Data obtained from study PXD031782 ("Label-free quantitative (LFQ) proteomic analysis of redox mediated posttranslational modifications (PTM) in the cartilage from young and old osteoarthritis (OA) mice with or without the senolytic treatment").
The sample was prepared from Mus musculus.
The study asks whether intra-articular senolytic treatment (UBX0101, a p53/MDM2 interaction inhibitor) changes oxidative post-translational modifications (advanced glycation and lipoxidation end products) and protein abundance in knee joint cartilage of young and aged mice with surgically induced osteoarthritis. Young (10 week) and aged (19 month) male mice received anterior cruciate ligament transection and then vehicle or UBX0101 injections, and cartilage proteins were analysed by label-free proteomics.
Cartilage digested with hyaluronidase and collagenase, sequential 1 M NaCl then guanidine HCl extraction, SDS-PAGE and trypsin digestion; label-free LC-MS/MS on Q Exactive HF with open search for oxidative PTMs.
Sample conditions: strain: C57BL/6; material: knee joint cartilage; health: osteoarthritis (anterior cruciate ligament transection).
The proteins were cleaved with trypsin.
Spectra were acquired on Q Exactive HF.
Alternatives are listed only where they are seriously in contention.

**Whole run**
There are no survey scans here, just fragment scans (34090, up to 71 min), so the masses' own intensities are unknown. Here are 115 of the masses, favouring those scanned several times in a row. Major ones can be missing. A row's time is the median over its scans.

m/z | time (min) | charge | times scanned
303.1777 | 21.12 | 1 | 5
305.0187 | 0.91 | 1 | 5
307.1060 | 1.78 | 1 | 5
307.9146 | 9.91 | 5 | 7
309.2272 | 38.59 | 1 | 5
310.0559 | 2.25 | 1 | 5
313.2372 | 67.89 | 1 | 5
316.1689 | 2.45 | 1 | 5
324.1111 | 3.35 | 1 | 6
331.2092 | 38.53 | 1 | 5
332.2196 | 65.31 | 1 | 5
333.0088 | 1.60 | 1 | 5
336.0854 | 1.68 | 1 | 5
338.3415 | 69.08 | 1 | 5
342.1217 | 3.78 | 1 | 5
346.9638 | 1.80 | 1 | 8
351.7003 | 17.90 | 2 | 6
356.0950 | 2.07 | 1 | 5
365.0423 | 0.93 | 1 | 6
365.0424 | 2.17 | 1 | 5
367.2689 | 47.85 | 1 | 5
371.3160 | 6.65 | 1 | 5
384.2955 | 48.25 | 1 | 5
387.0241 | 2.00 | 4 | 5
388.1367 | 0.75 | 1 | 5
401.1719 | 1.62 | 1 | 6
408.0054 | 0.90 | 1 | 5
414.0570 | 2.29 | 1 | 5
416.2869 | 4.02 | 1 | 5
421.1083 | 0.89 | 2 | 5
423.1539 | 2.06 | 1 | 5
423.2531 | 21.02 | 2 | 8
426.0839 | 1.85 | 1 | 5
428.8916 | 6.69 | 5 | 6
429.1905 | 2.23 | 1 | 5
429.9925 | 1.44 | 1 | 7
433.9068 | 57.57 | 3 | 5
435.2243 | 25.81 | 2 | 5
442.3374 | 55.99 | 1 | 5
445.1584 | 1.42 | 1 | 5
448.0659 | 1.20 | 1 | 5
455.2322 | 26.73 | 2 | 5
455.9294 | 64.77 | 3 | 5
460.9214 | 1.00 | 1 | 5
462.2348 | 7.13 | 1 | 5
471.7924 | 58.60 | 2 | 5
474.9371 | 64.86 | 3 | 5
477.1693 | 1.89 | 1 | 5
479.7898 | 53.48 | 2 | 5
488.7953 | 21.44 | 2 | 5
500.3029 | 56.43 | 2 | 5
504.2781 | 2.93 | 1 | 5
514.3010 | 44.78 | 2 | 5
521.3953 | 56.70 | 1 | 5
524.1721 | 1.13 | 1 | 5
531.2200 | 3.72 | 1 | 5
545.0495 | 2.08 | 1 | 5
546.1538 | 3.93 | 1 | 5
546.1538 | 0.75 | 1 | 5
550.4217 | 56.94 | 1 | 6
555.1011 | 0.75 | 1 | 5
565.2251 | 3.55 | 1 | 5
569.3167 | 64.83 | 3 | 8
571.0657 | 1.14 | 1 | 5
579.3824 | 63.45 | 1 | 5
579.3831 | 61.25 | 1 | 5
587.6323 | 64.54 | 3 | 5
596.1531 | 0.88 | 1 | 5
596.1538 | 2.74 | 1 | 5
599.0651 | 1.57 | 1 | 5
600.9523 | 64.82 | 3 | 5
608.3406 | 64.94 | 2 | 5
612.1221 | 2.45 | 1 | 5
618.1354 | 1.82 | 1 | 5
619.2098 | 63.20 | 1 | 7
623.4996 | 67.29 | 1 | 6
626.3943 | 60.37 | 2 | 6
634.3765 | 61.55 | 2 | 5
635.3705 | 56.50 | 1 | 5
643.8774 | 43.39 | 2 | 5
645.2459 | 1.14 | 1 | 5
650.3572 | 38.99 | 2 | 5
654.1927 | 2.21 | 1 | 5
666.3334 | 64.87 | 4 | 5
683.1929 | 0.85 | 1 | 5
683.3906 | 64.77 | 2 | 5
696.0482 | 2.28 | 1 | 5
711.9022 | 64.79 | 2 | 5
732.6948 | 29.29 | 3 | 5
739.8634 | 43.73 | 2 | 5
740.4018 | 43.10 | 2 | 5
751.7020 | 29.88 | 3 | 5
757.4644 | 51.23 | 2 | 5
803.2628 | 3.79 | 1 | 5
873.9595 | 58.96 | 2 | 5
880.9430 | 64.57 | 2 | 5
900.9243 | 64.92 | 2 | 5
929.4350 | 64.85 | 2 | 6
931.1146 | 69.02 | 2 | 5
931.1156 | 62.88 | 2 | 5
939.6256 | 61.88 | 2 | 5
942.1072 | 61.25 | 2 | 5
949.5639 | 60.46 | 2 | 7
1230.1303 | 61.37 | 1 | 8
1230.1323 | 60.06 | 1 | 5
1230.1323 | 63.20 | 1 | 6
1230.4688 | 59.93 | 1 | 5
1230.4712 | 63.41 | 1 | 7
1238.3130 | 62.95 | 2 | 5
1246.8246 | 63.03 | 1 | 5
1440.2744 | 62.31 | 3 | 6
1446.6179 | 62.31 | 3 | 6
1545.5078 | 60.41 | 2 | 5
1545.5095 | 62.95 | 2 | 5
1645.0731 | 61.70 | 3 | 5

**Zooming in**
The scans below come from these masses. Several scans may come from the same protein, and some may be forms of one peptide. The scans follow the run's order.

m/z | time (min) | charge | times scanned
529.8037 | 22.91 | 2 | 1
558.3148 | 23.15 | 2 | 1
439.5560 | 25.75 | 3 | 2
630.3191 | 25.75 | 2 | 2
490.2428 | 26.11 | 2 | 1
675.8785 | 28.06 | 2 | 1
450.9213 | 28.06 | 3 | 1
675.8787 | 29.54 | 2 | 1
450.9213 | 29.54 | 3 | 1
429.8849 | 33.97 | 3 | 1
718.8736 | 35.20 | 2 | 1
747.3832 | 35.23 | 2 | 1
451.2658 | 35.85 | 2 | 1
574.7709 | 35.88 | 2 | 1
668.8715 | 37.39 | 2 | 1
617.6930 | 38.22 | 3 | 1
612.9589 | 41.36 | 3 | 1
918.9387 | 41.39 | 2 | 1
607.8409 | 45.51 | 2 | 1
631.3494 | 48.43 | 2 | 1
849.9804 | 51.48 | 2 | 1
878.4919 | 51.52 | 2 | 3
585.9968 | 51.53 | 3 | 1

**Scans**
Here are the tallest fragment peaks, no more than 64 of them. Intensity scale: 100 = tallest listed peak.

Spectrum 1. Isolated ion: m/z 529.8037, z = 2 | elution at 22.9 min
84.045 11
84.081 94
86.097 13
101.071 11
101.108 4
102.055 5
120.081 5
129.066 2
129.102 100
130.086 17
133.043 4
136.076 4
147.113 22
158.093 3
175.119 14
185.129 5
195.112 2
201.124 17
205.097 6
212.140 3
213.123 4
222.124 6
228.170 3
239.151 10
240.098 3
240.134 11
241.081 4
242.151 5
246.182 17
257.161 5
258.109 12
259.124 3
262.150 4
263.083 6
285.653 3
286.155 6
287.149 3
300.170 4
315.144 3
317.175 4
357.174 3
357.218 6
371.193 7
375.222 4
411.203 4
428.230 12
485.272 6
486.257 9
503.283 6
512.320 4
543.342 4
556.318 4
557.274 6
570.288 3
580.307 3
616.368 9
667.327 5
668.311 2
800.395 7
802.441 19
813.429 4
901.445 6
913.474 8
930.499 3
Assignments:
147.113	y1
246.182	y2
375.222	y3
503.283	y4
616.368	y5
802.441	y6
930.499	y7
257.161	b2
556.318	b4
813.429	b6
129.102	y1-H2O
130.086	y1-NH3
228.170	y2-H2O
357.218	y3-H2O
485.272	y4-H2O
486.257	y4-NH3
300.170	y5-NH3 2+
913.474	y7-NH3
239.151	b2-H2O
240.134	b2-NH3
101.108	a1
371.193	int LQE
428.230	int QWL
557.274	int WLQE
84.045	imm. E-H2O
84.081	imm. K-NH3
86.097	imm. L/I
101.071	imm. Q
102.055	imm. E
Assignment: KQWLQEVK - almost certain
From: Aspartate aminotransferase, mitochondrial (Got2, P05202)

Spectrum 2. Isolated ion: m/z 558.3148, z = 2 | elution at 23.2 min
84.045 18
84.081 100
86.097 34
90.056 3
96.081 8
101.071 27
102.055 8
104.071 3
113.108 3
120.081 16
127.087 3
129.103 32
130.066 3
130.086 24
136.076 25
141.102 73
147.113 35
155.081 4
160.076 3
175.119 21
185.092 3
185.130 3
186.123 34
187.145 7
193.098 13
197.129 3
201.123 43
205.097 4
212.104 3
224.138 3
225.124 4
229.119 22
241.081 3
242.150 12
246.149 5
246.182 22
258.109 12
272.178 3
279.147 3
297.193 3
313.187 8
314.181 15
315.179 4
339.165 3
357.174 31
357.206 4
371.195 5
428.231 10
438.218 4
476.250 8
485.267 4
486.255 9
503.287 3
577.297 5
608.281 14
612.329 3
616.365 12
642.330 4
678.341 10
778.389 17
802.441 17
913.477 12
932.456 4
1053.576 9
Relative to scan 1, this peptide measures about 57.02 Da heavier. Shared peaks include that scan's y1, y2, y4, y5 and y6. Shifted by that mass: that scan's b2 to 314.181.
Assignments:
147.113	y1
246.182	y2
503.287	y4
616.365	y5
802.441	y6
186.123	b1
314.181	b2
485.267	b7 2+
129.103	y1-H2O
130.086	y1-NH3
357.206	y3-H2O
486.255	y4-NH3
913.477	y7-NH3
476.250	b7-H2O 2+
339.165	int QEV-H2O
357.174	int QEV
371.195	int LQE
428.231	int QWL
84.045	imm. E-H2O
84.081	imm. K-NH3
86.097	imm. L/I
101.071	imm. Q
102.055	imm. E
Assignment: (+57.02)-KQWLQEVK - highly likely; or K(+57.02)QWLQEVK - less likely
The peaks do not settle the modification site.
From: Aspartate aminotransferase, mitochondrial (Got2, P05202)

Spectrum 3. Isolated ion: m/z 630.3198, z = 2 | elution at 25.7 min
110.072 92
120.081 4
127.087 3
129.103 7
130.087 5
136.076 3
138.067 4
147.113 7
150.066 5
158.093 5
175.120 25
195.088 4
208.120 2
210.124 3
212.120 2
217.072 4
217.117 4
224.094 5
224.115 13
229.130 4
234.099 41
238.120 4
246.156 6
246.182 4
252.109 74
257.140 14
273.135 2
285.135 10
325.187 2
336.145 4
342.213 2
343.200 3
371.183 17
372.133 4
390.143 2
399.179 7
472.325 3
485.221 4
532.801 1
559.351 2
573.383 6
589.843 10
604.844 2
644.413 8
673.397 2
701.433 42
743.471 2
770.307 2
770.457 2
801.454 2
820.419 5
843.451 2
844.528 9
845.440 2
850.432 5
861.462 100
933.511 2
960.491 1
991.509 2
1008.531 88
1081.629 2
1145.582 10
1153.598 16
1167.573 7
Assignments:
175.120	y1
246.156	y2
472.325	y4
644.413	y6
701.433	y7
861.462	y8
1008.531	y9
1145.582	y10
252.109	b3
399.179	b4
158.093	y1-NH3
229.130	y2-NH3
342.213	y3-NH3
843.451	y8-H2O
991.509	y9-NH3
234.099	b3-H2O
770.307	b8-H2O
224.115	a3
371.183	a4
195.088	int GH
257.140	int HF-CO
285.135	int HF
343.200	int GATL
390.143	int C(+57.02)GAT
110.072	imm. H
120.081	imm. F
Assignment: GGHFC(+57.02)GATLIAR - almost certain
From: Neutrophil elastase (Elane, Q3UP87)

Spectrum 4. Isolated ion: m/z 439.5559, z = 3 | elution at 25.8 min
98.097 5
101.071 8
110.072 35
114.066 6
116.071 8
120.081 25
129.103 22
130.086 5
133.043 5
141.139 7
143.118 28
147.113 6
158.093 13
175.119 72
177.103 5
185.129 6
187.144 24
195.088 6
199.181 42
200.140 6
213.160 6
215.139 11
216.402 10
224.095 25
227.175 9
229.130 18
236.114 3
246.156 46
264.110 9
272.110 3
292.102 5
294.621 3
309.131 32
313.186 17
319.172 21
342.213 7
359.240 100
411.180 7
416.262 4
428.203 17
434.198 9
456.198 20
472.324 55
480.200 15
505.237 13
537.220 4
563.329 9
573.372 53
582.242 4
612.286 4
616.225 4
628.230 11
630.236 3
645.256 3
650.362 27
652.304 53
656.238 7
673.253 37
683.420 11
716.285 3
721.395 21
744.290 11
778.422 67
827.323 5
Relative to scan 3, the neutral mass is about 57.02 Da heavier. Recurring here: that scan's y1, y2 and y4. Moved by the same mass: scan 3's b3 to 309.131, b4 to 456.198.
Assignments:
175.119	y1
246.156	y2
359.240	y3
472.324	y4
573.372	y5
309.131	b3
456.198	b4
616.225	b5
673.253	b6
744.290	b7
158.093	y1-NH3
229.130	y2-NH3
342.213	y3-NH3
683.420	y7-H2O
827.323	b8-H2O
428.203	a4
645.256	a6
185.129	int IA
187.144	int TL-CO
195.088	int GH
199.181	int LI-CO
215.139	int TL
227.175	int LI
110.072	imm. H
120.081	imm. F
133.043	imm. C(cam)
Assignment: (+57.02)-GGHFC(+57.02)GATLIAR - about even; or GGH(+57.02)FC(+57.02)GATLIAR - less likely
The peaks do not settle the modification site.
From: Neutrophil elastase (Elane, Q3UP87), if the peptide is right

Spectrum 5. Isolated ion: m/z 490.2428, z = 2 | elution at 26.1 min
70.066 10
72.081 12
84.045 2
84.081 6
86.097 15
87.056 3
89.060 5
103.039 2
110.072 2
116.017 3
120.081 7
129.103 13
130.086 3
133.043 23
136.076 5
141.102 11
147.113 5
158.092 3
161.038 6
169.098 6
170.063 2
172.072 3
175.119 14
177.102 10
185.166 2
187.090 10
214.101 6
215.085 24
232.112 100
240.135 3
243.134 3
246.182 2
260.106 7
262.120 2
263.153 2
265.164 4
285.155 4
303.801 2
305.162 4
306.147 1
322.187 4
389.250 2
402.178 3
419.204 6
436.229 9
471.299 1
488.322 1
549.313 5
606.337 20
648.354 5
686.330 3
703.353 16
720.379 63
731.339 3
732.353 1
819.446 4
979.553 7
Assignments:
175.119	y1
322.187	y2
436.229	y3
549.313	y4
606.337	y5
720.379	y6
819.446	y7
260.106	b2
158.092	y1-NH3
305.162	y2-NH3
419.204	y3-NH3
703.353	y6-NH3
133.043	a1
232.112	a2
172.072	int NG
262.120	int NF
285.155	int NGL
72.081	imm. V
86.097	imm. L/I
87.056	imm. N
120.081	imm. F
Assignment: C(+57.02)VNGLNFR - almost certain
From: Neutrophil elastase (Elane, Q3UP87)

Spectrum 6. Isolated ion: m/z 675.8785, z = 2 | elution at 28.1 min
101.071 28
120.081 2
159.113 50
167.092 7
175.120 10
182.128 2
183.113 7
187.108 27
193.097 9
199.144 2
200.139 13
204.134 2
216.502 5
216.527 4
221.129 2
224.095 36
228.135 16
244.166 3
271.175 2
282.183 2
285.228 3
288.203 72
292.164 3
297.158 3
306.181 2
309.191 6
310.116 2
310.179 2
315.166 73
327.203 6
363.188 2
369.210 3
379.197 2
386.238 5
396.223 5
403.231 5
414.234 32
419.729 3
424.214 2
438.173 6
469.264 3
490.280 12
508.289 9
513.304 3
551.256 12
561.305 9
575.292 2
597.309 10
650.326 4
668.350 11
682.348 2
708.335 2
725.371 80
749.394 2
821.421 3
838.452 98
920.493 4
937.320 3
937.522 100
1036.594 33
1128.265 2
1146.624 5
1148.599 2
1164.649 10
Assignments:
175.120	y1
288.203	y2
403.231	y3
597.309	y4
668.350	y5
725.371	y6
363.188	y6 2+
838.452	y7
419.729	y7 2+
937.522	y8
469.264	y8 2+
1036.594	y9
1164.649	y10
187.108	b2
315.166	b3
414.234	b4
513.304	b5
271.175	y2-NH3
821.421	y7-NH3
920.493	y8-NH3
297.158	b3-H2O
396.223	b4-H2O
159.113	a2
386.238	a4
199.144	int VV
200.139	int VQ-CO
228.135	int VQ
310.116	int H(+57.02)D
327.203	int VQV
438.173	int GAH(+57.02)D
101.071	imm. Q
Assignment: SVQVVLGAH(+57.02)DLR - more likely than not
From: Neutrophil elastase (Elane, Q3UP87), if the peptide is right

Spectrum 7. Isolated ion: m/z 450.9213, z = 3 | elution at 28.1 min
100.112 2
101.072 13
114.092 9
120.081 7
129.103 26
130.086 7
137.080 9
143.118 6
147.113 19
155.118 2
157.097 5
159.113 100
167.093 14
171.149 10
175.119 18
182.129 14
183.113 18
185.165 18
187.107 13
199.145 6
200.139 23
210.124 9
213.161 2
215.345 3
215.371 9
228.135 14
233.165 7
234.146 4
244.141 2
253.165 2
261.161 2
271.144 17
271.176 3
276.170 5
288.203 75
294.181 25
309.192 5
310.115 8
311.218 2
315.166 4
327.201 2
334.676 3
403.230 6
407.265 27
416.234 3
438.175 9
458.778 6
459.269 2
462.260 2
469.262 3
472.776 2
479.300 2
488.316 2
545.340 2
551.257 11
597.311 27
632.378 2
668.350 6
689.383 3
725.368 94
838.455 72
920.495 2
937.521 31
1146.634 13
Assignments:
175.119	y1
288.203	y2
403.230	y3
597.311	y4
668.350	y5
334.676	y5 2+
725.368	y6
838.455	y7
937.521	y8
469.262	y8 2+
187.107	b2
315.166	b3
271.176	y2-NH3
920.495	y8-NH3
1146.634	y10-H2O
159.113	a2
171.149	int VV-CO
185.165	int VL-CO
199.145	int VV
200.139	int VQ-CO
213.161	int VL
228.135	int VQ
310.115	int H(+57.02)D
327.201	int VQV
438.175	int GAH(+57.02)D
101.072	imm. Q
Assignment: SVQVVLGAH(+57.02)DLR - more likely than not
From: Neutrophil elastase (Elane, Q3UP87), if the peptide is right

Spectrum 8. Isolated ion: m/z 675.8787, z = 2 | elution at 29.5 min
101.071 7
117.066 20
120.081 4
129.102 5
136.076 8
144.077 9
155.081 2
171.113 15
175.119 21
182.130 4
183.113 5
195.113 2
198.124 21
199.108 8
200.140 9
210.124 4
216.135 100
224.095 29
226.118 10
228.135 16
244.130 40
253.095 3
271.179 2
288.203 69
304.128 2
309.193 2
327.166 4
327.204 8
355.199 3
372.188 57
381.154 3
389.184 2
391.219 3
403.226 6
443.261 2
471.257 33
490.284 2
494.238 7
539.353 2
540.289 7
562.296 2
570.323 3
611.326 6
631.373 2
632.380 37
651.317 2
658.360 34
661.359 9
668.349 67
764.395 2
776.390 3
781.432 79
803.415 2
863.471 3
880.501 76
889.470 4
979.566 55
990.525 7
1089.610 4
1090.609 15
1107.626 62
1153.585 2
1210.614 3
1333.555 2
Assignments:
175.119	y1
288.203	y2
403.226	y3
540.289	y4
611.326	y5
668.349	y6
781.432	y7
391.219	y7 2+
880.501	y8
979.566	y9
490.284	y9 2+
1107.626	y10
244.130	b2
372.188	b3
471.257	b4
570.323	b5
271.179	y2-NH3
651.317	y6-NH3
863.471	y8-NH3
1089.610	y10-H2O
1090.609	y10-NH3
226.118	b2-H2O
117.066	a1
216.135	a2
443.261	a4
171.113	int LG
200.140	int VQ-CO
228.135	int VQ
253.095	int HD
327.204	int VQV
381.154	int GAHD
101.071	imm. Q
Assignment: (+57.02)-SVQVVLGAHDLR - more likely than not
From: Neutrophil elastase (Elane, Q3UP87), if the peptide is right

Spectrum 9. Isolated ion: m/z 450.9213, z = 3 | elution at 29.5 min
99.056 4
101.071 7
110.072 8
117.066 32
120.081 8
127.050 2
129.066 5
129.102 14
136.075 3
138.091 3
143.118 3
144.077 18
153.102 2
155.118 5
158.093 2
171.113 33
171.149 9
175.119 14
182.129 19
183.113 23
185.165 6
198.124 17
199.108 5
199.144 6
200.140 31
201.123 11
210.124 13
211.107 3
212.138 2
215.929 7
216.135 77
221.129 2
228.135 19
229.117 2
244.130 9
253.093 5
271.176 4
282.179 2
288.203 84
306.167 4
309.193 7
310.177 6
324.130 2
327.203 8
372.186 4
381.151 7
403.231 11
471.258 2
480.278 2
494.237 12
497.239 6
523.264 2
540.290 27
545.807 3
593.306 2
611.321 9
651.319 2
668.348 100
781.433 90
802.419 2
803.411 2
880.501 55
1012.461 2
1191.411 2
Assignments:
175.119	y1
288.203	y2
403.231	y3
540.290	y4
611.321	y5
306.167	y5 2+
668.348	y6
781.433	y7
880.501	y8
244.130	b2
372.186	b3
471.258	b4
158.093	y1-NH3
271.176	y2-NH3
523.264	y4-NH3
651.319	y6-NH3
545.807	y10-NH3 2+
117.066	a1
216.135	a2
129.066	int GA
143.118	int LG-CO
171.113	int LG
171.149	int VV-CO
199.144	int VV
200.140	int VQ-CO
201.123	int DL-CO
228.135	int VQ
229.117	int DL
253.093	int HD
324.130	int AHD
327.203	int VQV
381.151	int GAHD
101.071	imm. Q
110.072	imm. H
Assignment: (+57.02)-SVQVVLGAHDLR - more likely than not
From: Neutrophil elastase (Elane, Q3UP87), if the peptide is right

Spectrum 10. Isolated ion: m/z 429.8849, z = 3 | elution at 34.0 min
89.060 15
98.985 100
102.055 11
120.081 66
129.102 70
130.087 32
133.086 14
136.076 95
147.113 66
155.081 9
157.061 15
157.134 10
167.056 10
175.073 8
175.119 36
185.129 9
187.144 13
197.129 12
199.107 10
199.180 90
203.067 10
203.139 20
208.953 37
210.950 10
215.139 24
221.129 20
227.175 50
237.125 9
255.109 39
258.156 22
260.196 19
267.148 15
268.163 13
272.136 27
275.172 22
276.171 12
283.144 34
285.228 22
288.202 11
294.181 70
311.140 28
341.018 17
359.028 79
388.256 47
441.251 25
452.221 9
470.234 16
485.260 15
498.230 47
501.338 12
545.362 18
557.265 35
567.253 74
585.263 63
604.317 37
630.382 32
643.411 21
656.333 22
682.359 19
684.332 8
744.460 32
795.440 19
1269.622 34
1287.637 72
Assignments:
147.113	y1
294.181	y2
441.251	y3
221.129	y3 2+
604.317	y4
272.136	b2
498.230	b4
585.263	b5
684.332	b6
129.102	y1-H2O
130.087	y1-NH3
276.171	y2-H2O
255.109	b2-NH3
567.253	b5-H2O
470.234	a4
557.265	a5
656.333	a6
1287.637	precursor
102.055	imm. E
120.081	imm. F
136.076	imm. Y
Assignment: DRPESVYFFK - almost certain
From: Proteoglycan 4 (Prg4, Q9JM99)

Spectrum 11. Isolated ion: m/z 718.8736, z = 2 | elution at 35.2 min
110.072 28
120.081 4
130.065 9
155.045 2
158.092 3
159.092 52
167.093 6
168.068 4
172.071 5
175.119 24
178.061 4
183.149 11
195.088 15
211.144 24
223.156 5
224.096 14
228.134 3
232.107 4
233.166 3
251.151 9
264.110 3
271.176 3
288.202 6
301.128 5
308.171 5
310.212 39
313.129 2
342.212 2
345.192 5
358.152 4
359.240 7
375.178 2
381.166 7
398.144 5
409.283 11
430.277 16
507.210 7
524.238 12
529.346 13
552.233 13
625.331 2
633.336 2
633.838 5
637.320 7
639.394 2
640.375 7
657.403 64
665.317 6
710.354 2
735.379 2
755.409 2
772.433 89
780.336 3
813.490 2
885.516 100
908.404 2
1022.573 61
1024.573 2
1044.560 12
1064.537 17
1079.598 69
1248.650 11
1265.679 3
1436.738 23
Assignments:
175.119	y1
288.202	y2
359.240	y3
430.277	y4
529.346	y5
657.403	y6
772.433	y7
885.516	y8
1022.573	y9
1079.598	y10
1265.679	y11
633.336	y11 2+
172.071	b2
358.152	b3
552.233	b5
665.317	b6
780.336	b7
908.404	b8
158.092	y1-NH3
271.176	y2-NH3
342.212	y3-NH3
640.375	y6-NH3
755.409	y7-NH3
1248.650	y11-NH3
155.045	b2-NH3
398.144	b4-NH3
524.238	a5
637.320	a6
710.354	precursor-NH3 2+
1436.738	precursor
167.093	int GH-CO
195.088	int GH
223.156	int HL-CO
228.134	int QV
251.151	int HL
301.128	int NW
308.171	int GHL
381.166	int WGH
110.072	imm. H
159.092	imm. W
Assignment: GNWGHLDQVAALR - almost certain
From: Carboxylesterase 1D (Ces1d, Q8VCT4)

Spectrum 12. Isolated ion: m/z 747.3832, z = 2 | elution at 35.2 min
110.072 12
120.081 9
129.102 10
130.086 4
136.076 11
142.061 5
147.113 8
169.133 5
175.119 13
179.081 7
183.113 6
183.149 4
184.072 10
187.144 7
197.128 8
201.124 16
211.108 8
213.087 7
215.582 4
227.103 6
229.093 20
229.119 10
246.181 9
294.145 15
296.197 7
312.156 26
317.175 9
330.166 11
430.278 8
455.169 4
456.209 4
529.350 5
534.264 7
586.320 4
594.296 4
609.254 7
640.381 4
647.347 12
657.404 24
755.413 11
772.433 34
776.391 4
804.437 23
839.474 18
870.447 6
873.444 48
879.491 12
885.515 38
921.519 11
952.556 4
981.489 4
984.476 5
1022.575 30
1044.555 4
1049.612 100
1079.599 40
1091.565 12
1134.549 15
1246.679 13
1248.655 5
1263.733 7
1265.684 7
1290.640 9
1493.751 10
Against scan 11, this peptide measures about 57.02 Da heavier. The peaks in common include that scan's y4, y5, y6, y7, y8, y9, y10 and y11. Moved by the same mass: that scan's b2 to 229.093, b5 to 609.254.
Assignments:
175.119	y1
430.278	y4
529.350	y5
657.404	y6
772.433	y7
885.515	y8
1022.575	y9
1079.599	y10
1265.684	y11
229.093	b2
609.254	b5
640.381	y6-NH3
755.413	y7-NH3
1248.655	y11-NH3
455.169	b4-NH3
110.072	imm. H
Assignment: (+57.02)-GNWGHLDQVAALR - more likely than not
From: Carboxylesterase 1D (Ces1d, Q8VCT4), if the peptide is right

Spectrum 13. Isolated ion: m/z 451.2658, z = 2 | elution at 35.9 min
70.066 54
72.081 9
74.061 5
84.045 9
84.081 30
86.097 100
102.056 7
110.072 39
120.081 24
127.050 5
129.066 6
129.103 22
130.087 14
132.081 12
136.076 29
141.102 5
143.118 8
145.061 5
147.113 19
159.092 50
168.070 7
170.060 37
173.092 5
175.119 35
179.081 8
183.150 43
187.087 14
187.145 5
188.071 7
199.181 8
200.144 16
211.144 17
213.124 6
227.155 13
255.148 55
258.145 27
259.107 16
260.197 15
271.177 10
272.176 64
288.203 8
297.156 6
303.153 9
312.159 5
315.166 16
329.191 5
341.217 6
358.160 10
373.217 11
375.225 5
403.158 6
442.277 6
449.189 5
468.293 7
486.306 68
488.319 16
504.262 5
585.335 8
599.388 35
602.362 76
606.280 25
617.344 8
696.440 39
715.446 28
Assignments:
175.119	y1
288.203	y2
488.319	y4
602.362	y5
715.446	y6
271.177	y2-NH3
585.335	y5-NH3
272.176	a2
297.156	int INS-H2O
315.166	int INS
86.097	imm. L/I
159.092	imm. W
Assignment: WINSIIR - almost certain
From: Neutrophil elastase (Elane, Q3UP87)

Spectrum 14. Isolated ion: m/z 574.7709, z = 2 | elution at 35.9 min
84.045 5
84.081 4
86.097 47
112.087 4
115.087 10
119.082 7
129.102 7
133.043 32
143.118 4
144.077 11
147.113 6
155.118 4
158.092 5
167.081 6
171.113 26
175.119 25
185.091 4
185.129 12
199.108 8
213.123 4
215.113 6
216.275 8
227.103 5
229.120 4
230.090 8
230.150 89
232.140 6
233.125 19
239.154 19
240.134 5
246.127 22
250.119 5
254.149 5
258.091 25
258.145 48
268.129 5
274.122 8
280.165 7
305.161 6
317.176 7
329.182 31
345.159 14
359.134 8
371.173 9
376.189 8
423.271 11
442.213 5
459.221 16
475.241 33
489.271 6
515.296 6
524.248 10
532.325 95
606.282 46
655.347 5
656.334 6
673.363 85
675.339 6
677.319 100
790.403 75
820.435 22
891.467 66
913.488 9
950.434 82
Assignments:
175.119	y1
232.140	y2
475.241	y4
606.282	y5
677.319	y6
790.403	y7
950.434	y8
524.248	y9 2+
199.108	b2
158.092	y1-NH3
215.113	y2-NH3
171.113	a2
345.159	int C(+57.02)LA
371.173	int PC(+57.02)L
442.213	int PC(+57.02)LA
86.097	imm. L/I
112.087	imm. R-NH3
133.043	imm. C(cam)
Assignment: TPC(+57.02)LAMGWGR - almost certain
From: Neutrophil elastase (Elane, Q3UP87)

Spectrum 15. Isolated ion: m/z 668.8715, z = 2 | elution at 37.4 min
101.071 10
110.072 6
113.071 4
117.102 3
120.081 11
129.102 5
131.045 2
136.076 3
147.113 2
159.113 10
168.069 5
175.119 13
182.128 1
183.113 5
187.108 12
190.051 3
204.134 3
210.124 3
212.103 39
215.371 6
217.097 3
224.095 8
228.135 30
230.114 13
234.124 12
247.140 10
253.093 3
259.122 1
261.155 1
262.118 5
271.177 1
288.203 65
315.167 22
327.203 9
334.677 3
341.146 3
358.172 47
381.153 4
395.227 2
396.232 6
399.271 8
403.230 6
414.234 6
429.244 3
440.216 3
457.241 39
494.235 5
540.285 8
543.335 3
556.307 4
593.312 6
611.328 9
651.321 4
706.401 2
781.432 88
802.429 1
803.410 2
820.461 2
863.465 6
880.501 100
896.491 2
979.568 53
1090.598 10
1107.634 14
Assignments:
175.119	y1
288.203	y2
403.230	y3
540.285	y4
611.328	y5
334.677	y6 2+
781.432	y7
880.501	y8
979.568	y9
1107.634	y10
131.045	b1
230.114	b2
358.172	b3
457.241	b4
556.307	b5
271.177	y2-NH3
593.312	y5-H2O
651.321	y6-NH3
1090.598	y10-NH3
212.103	b2-H2O
341.146	b3-NH3
440.216	b4-NH3
429.244	a4
228.135	int VQ
253.093	int HD
327.203	int VQV
381.153	int GAHD
101.071	imm. Q
110.072	imm. H
Assignment: (+43.01)-SVQVVLGAHDLR - highly likely
From: Neutrophil elastase (Elane, Q3UP87)

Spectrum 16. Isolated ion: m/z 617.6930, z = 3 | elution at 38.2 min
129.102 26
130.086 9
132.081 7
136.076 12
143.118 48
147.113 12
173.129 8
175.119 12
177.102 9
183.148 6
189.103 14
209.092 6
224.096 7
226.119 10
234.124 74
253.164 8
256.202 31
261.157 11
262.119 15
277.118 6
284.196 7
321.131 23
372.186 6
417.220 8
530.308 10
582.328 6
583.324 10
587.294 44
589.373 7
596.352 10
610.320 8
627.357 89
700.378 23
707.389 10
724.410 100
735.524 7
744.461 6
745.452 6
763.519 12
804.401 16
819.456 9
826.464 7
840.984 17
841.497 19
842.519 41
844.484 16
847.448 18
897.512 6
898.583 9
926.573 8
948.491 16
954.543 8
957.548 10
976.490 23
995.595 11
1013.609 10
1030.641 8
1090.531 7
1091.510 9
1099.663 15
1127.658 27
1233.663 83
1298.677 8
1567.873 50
Assignments:
175.119	y1
417.220	y4
530.308	y5
627.357	y6
724.410	y7
1298.677	y12
1567.873	y14
840.984	y15 2+
284.196	b2
763.519	b6
926.573	b7
1013.609	b8
1127.658	b9
610.320	y6-NH3
707.389	y7-NH3
995.595	b8-H2O
143.118	a1
256.202	a2
735.524	a6
898.583	a7
1099.663	a9
136.076	imm. Y
Assignment: (+57.02)-ILIRPLYSNPPLNGAR - more likely than not
From: Aspartate aminotransferase, mitochondrial (Got2, P05202), if the peptide is right

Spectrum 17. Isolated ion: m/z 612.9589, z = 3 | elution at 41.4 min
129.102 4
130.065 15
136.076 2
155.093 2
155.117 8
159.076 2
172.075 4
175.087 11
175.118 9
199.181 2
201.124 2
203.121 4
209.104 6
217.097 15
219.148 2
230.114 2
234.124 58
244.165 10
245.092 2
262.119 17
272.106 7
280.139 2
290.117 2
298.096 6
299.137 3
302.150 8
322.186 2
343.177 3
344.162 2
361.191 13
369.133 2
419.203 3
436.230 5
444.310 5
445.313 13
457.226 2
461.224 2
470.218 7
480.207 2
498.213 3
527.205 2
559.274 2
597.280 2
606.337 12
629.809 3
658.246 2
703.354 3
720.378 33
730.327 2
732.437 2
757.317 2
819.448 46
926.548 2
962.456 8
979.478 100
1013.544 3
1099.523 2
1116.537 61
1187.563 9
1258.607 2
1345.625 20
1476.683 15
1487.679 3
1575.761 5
Against scan 5, this peptide measures about 857.38 Da heavier. Shared peaks include that scan's y1, y2, y3, y5, y6 and y7.
Assignments:
175.118	y1
322.186	y2
436.230	y3
606.337	y5
720.378	y6
819.448	y7
979.478	y8
1116.537	y9
1187.563	y10
1258.607	y11
629.809	y11 2+
1345.625	y12
1476.683	y13
1575.761	y14
262.119	b2
361.191	b3
419.203	y3-NH3
703.354	y6-NH3
962.456	y8-NH3
1099.523	y9-NH3
730.327	y13-NH3 2+
245.092	b2-NH3
343.177	b3-H2O
344.162	b3-NH3
234.124	a2
159.076	int SA
209.104	int AH
230.114	int SAA
272.106	int MSA-H2O
280.139	int AAH
290.117	int MSA
298.096	int HC(+57.02)
369.133	int AHC(+57.02)
Assignment: NFVMSAAHC(+57.02)VNGLNFR - almost certain
From: Neutrophil elastase (Elane, Q3UP87)

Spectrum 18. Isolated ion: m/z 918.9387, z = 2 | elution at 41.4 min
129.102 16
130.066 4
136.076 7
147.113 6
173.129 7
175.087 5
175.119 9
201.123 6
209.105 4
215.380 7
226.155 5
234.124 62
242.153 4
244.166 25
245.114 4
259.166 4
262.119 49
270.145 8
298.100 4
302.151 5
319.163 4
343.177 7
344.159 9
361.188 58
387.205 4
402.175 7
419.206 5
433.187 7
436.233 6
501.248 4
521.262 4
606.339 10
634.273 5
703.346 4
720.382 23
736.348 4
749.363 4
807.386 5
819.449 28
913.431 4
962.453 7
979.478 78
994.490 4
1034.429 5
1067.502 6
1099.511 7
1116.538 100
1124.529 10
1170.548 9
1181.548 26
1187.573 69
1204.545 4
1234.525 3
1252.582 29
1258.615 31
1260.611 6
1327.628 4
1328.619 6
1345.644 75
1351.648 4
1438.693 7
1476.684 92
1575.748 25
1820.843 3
Same neutral mass as scan 17, in a different charge state and at about the same time. Recurring here: scan 17's y7, y8, y9, y10, y11, y12, y13 and y14.
Assignments:
175.119	y1
436.233	y3
606.339	y5
720.382	y6
819.449	y7
979.478	y8
1116.538	y9
1187.573	y10
1258.615	y11
1345.644	y12
1476.684	y13
1575.748	y14
262.119	b2
361.188	b3
419.206	y3-NH3
962.453	y8-NH3
1099.511	y9-NH3
1170.548	y10-NH3
1327.628	y12-H2O
1328.619	y12-NH3
343.177	b3-H2O
344.159	b3-NH3
234.124	a2
209.105	int AH
298.100	int HC(+57.02)
Assignment: NFVMSAAHC(+57.02)VNGLNFR - almost certain
From: Neutrophil elastase (Elane, Q3UP87)

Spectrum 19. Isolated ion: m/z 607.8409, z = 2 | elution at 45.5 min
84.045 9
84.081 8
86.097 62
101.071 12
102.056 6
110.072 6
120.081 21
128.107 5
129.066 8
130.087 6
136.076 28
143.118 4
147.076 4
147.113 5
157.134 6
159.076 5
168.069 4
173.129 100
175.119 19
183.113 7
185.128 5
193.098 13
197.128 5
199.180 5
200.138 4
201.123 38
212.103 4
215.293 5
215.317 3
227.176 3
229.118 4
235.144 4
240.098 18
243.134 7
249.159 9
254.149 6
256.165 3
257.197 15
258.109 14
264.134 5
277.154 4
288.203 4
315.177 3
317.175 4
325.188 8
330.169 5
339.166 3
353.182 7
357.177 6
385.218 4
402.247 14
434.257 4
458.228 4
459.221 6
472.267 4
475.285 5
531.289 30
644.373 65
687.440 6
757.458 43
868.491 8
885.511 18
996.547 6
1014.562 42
Assignments:
175.119	y1
288.203	y2
531.289	y4
644.373	y5
757.458	y6
885.511	y7
243.134	b2
330.169	b3
458.228	b4
868.491	y7-NH3
434.257	y7-H2O 2+
102.056	a1
339.166	int LNE-H2O
357.177	int LNE
84.045	imm. E-H2O
86.097	imm. L/I
101.071	imm. Q
Assignment: ELSQLLNEIR - highly likely; or ELSQLLENIR - less likely
The peaks leave doubt about the order of one residue pair.
From: Keratin-like protein KRT222 (Krt222, Q8CCX5) (or a close relative)

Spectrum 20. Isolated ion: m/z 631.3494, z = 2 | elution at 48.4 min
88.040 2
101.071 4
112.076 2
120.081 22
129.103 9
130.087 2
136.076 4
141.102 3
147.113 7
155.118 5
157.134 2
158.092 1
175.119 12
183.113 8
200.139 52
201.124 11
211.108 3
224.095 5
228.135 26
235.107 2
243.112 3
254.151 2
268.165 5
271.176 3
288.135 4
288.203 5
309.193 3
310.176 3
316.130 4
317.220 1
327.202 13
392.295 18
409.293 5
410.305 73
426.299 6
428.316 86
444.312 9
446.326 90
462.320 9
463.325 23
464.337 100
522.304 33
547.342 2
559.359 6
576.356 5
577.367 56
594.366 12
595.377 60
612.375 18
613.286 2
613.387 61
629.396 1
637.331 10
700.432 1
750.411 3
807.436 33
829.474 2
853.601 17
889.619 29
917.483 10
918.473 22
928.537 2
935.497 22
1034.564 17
Assignments:
175.119	y1
288.203	y2
522.304	y4
637.331	y5
750.411	y6
807.436	y7
935.497	y8
1034.564	y9
228.135	b2
327.202	b3
158.092	y1-NH3
271.176	y2-NH3
917.483	y8-H2O
918.473	y8-NH3
211.108	b2-NH3
309.193	b3-H2O
310.176	b3-NH3
200.139	a2
88.040	imm. D
101.071	imm. Q
120.081	imm. F
Assignment: NLVQGIDSFIR - almost certain
From: Neutrophil elastase (Elane, Q3UP87)

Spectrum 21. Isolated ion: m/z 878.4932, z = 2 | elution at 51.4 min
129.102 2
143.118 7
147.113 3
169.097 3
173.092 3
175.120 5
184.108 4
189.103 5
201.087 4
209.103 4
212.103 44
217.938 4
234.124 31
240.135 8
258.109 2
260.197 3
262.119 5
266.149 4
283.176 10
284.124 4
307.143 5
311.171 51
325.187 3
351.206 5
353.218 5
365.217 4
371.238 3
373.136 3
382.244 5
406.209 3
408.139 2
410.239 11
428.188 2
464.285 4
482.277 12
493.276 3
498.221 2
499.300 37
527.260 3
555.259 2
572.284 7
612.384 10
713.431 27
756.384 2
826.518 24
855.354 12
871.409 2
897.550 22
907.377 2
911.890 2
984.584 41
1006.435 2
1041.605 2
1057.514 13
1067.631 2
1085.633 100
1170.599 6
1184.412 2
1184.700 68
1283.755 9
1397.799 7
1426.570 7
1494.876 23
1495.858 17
Assignments:
175.120	y1
499.300	y4
612.384	y5
713.431	y6
826.518	y7
897.550	y8
984.584	y9
1085.633	y10
1184.700	y11
1494.876	y14
262.119	b2
572.284	b5
482.277	y4-NH3
1067.631	y10-H2O
555.259	b5-NH3
234.124	a2
184.108	int PN-CO
212.103	int PN
311.171	int PNV
325.187	int LPN
410.239	int PNVV
Assignment: (+57.02)-GFPNVVTSAITLPNIR - more likely than not
From: Proteoglycan 4 (Prg4, Q9JM99), if the peptide is right

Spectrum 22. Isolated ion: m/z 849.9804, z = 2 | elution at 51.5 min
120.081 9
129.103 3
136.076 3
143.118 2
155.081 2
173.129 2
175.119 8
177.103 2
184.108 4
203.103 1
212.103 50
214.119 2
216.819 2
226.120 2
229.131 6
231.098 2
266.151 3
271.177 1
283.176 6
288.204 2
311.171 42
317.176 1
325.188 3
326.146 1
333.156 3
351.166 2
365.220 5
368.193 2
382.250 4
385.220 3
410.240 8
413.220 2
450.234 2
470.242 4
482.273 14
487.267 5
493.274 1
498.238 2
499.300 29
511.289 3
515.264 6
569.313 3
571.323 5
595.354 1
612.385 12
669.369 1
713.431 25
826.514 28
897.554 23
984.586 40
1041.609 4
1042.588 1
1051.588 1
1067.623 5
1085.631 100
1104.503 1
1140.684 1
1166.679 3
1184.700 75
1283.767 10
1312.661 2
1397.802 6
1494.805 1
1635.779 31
Assignments:
175.119	y1
288.204	y2
499.300	y4
612.385	y5
713.431	y6
826.514	y7
897.554	y8
984.586	y9
1085.631	y10
1184.700	y11
1283.767	y12
1397.802	y13
515.264	b5
271.177	y2-NH3
385.220	y3-NH3
482.273	y4-NH3
595.354	y5-NH3
1067.623	y10-H2O
498.238	b5-NH3
177.103	a2
487.267	a5
184.108	int PN-CO
212.103	int PN
214.119	int NV
311.171	int PNV
325.188	int LPN
410.240	int PNVV
511.289	int PNVVT
120.081	imm. F
Assignment: GFPNVVTSAITLPNIR - almost certain
From: Proteoglycan 4 (Prg4, Q9JM99)

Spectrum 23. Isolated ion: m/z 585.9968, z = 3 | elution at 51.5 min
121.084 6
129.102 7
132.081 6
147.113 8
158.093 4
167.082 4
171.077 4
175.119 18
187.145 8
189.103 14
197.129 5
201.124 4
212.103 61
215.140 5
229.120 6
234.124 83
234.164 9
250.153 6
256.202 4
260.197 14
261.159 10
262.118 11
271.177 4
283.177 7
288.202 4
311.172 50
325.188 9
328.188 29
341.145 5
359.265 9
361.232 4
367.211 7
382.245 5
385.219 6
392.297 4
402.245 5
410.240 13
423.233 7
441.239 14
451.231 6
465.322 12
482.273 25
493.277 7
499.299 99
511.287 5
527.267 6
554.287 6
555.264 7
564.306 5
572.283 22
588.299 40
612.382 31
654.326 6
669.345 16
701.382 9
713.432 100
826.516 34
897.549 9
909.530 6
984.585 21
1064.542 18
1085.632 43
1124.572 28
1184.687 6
Against scan 22, this peptide measures about 57.02 Da heavier. Shared peaks include that scan's y4, y5, y6, y7, y8, y9, y10 and y11. Shifted by that mass: scan 22's b5 to 572.283.
Assignments:
175.119	y1
288.202	y2
402.245	y3
499.299	y4
250.153	y4 2+
612.382	y5
713.432	y6
826.516	y7
897.549	y8
984.585	y9
1085.632	y10
1184.687	y11
262.118	b2
572.283	b5
158.093	y1-NH3
271.177	y2-NH3
385.219	y3-NH3
482.273	y4-NH3
654.326	b6-NH3
234.124	a2
187.145	int IT-CO
197.129	int IT-H2O
201.124	int VT
212.103	int PN
215.140	int IT
311.172	int PNV
325.188	int LPN
410.240	int PNVV
511.287	int PNVVT
Assignment: (+57.02)-GFPNVVTSAITLPNIR - about even
From: Proteoglycan 4 (Prg4, Q9JM99), if the peptide is right

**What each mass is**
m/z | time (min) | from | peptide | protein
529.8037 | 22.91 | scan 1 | KQWLQEVK | Got2
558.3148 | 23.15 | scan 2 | (+57.02)-KQWLQEVK (site uncertain) | Got2
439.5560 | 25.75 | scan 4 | (+57.02)-GGHFC(+57.02)GATLIAR (uncertain) | Elane, if the peptide is right
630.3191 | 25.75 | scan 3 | GGHFC(+57.02)GATLIAR | Elane
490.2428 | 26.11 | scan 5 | C(+57.02)VNGLNFR | Elane
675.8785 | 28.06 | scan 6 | SVQVVLGAH(+57.02)DLR (uncertain) | Elane, if the peptide is right
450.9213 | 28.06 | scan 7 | SVQVVLGAH(+57.02)DLR (uncertain) | Elane, if the peptide is right
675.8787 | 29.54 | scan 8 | (+57.02)-SVQVVLGAHDLR (uncertain) | Elane, if the peptide is right
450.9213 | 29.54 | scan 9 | (+57.02)-SVQVVLGAHDLR (uncertain) | Elane, if the peptide is right
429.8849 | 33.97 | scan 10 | DRPESVYFFK | Prg4
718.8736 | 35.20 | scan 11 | GNWGHLDQVAALR | Ces1d
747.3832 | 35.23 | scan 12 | (+57.02)-GNWGHLDQVAALR (uncertain) | Ces1d, if the peptide is right
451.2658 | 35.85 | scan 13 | WINSIIR | Elane
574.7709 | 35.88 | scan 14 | TPC(+57.02)LAMGWGR | Elane
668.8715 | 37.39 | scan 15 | (+43.01)-SVQVVLGAHDLR | Elane
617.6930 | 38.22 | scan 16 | (+57.02)-ILIRPLYSNPPLNGAR (uncertain) | Got2, if the peptide is right
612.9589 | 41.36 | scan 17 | NFVMSAAHC(+57.02)VNGLNFR | Elane
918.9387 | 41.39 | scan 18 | NFVMSAAHC(+57.02)VNGLNFR | Elane
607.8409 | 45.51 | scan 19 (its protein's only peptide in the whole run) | ELSQLLNEIR | Krt222 (or a close relative) (rests on one peptide)
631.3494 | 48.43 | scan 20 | NLVQGIDSFIR | Elane
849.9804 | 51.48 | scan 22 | GFPNVVTSAITLPNIR | Prg4
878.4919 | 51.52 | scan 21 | (+57.02)-GFPNVVTSAITLPNIR (uncertain) | Prg4, if the peptide is right
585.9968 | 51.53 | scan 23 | (+57.02)-GFPNVVTSAITLPNIR (uncertain) | Prg4, if the peptide is right

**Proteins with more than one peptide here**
- Scans 3, 5, 13, 14, 15, 17, 18 and 20: 7 peptides of Neutrophil elastase (Elane, Q3UP87). These scans cover residues 50-89, 148-157, 210-220 and 241-247 of its 265 residues. Scans 4, 6, 7, 8 and 9 may belong here too.
- Scans 10 and 22: 2 peptides of Proteoglycan 4 (Prg4, Q9JM99). These scans cover residues 903-912 and 995-1010 of its 1054 residues. Scans 21 and 23 may belong here too.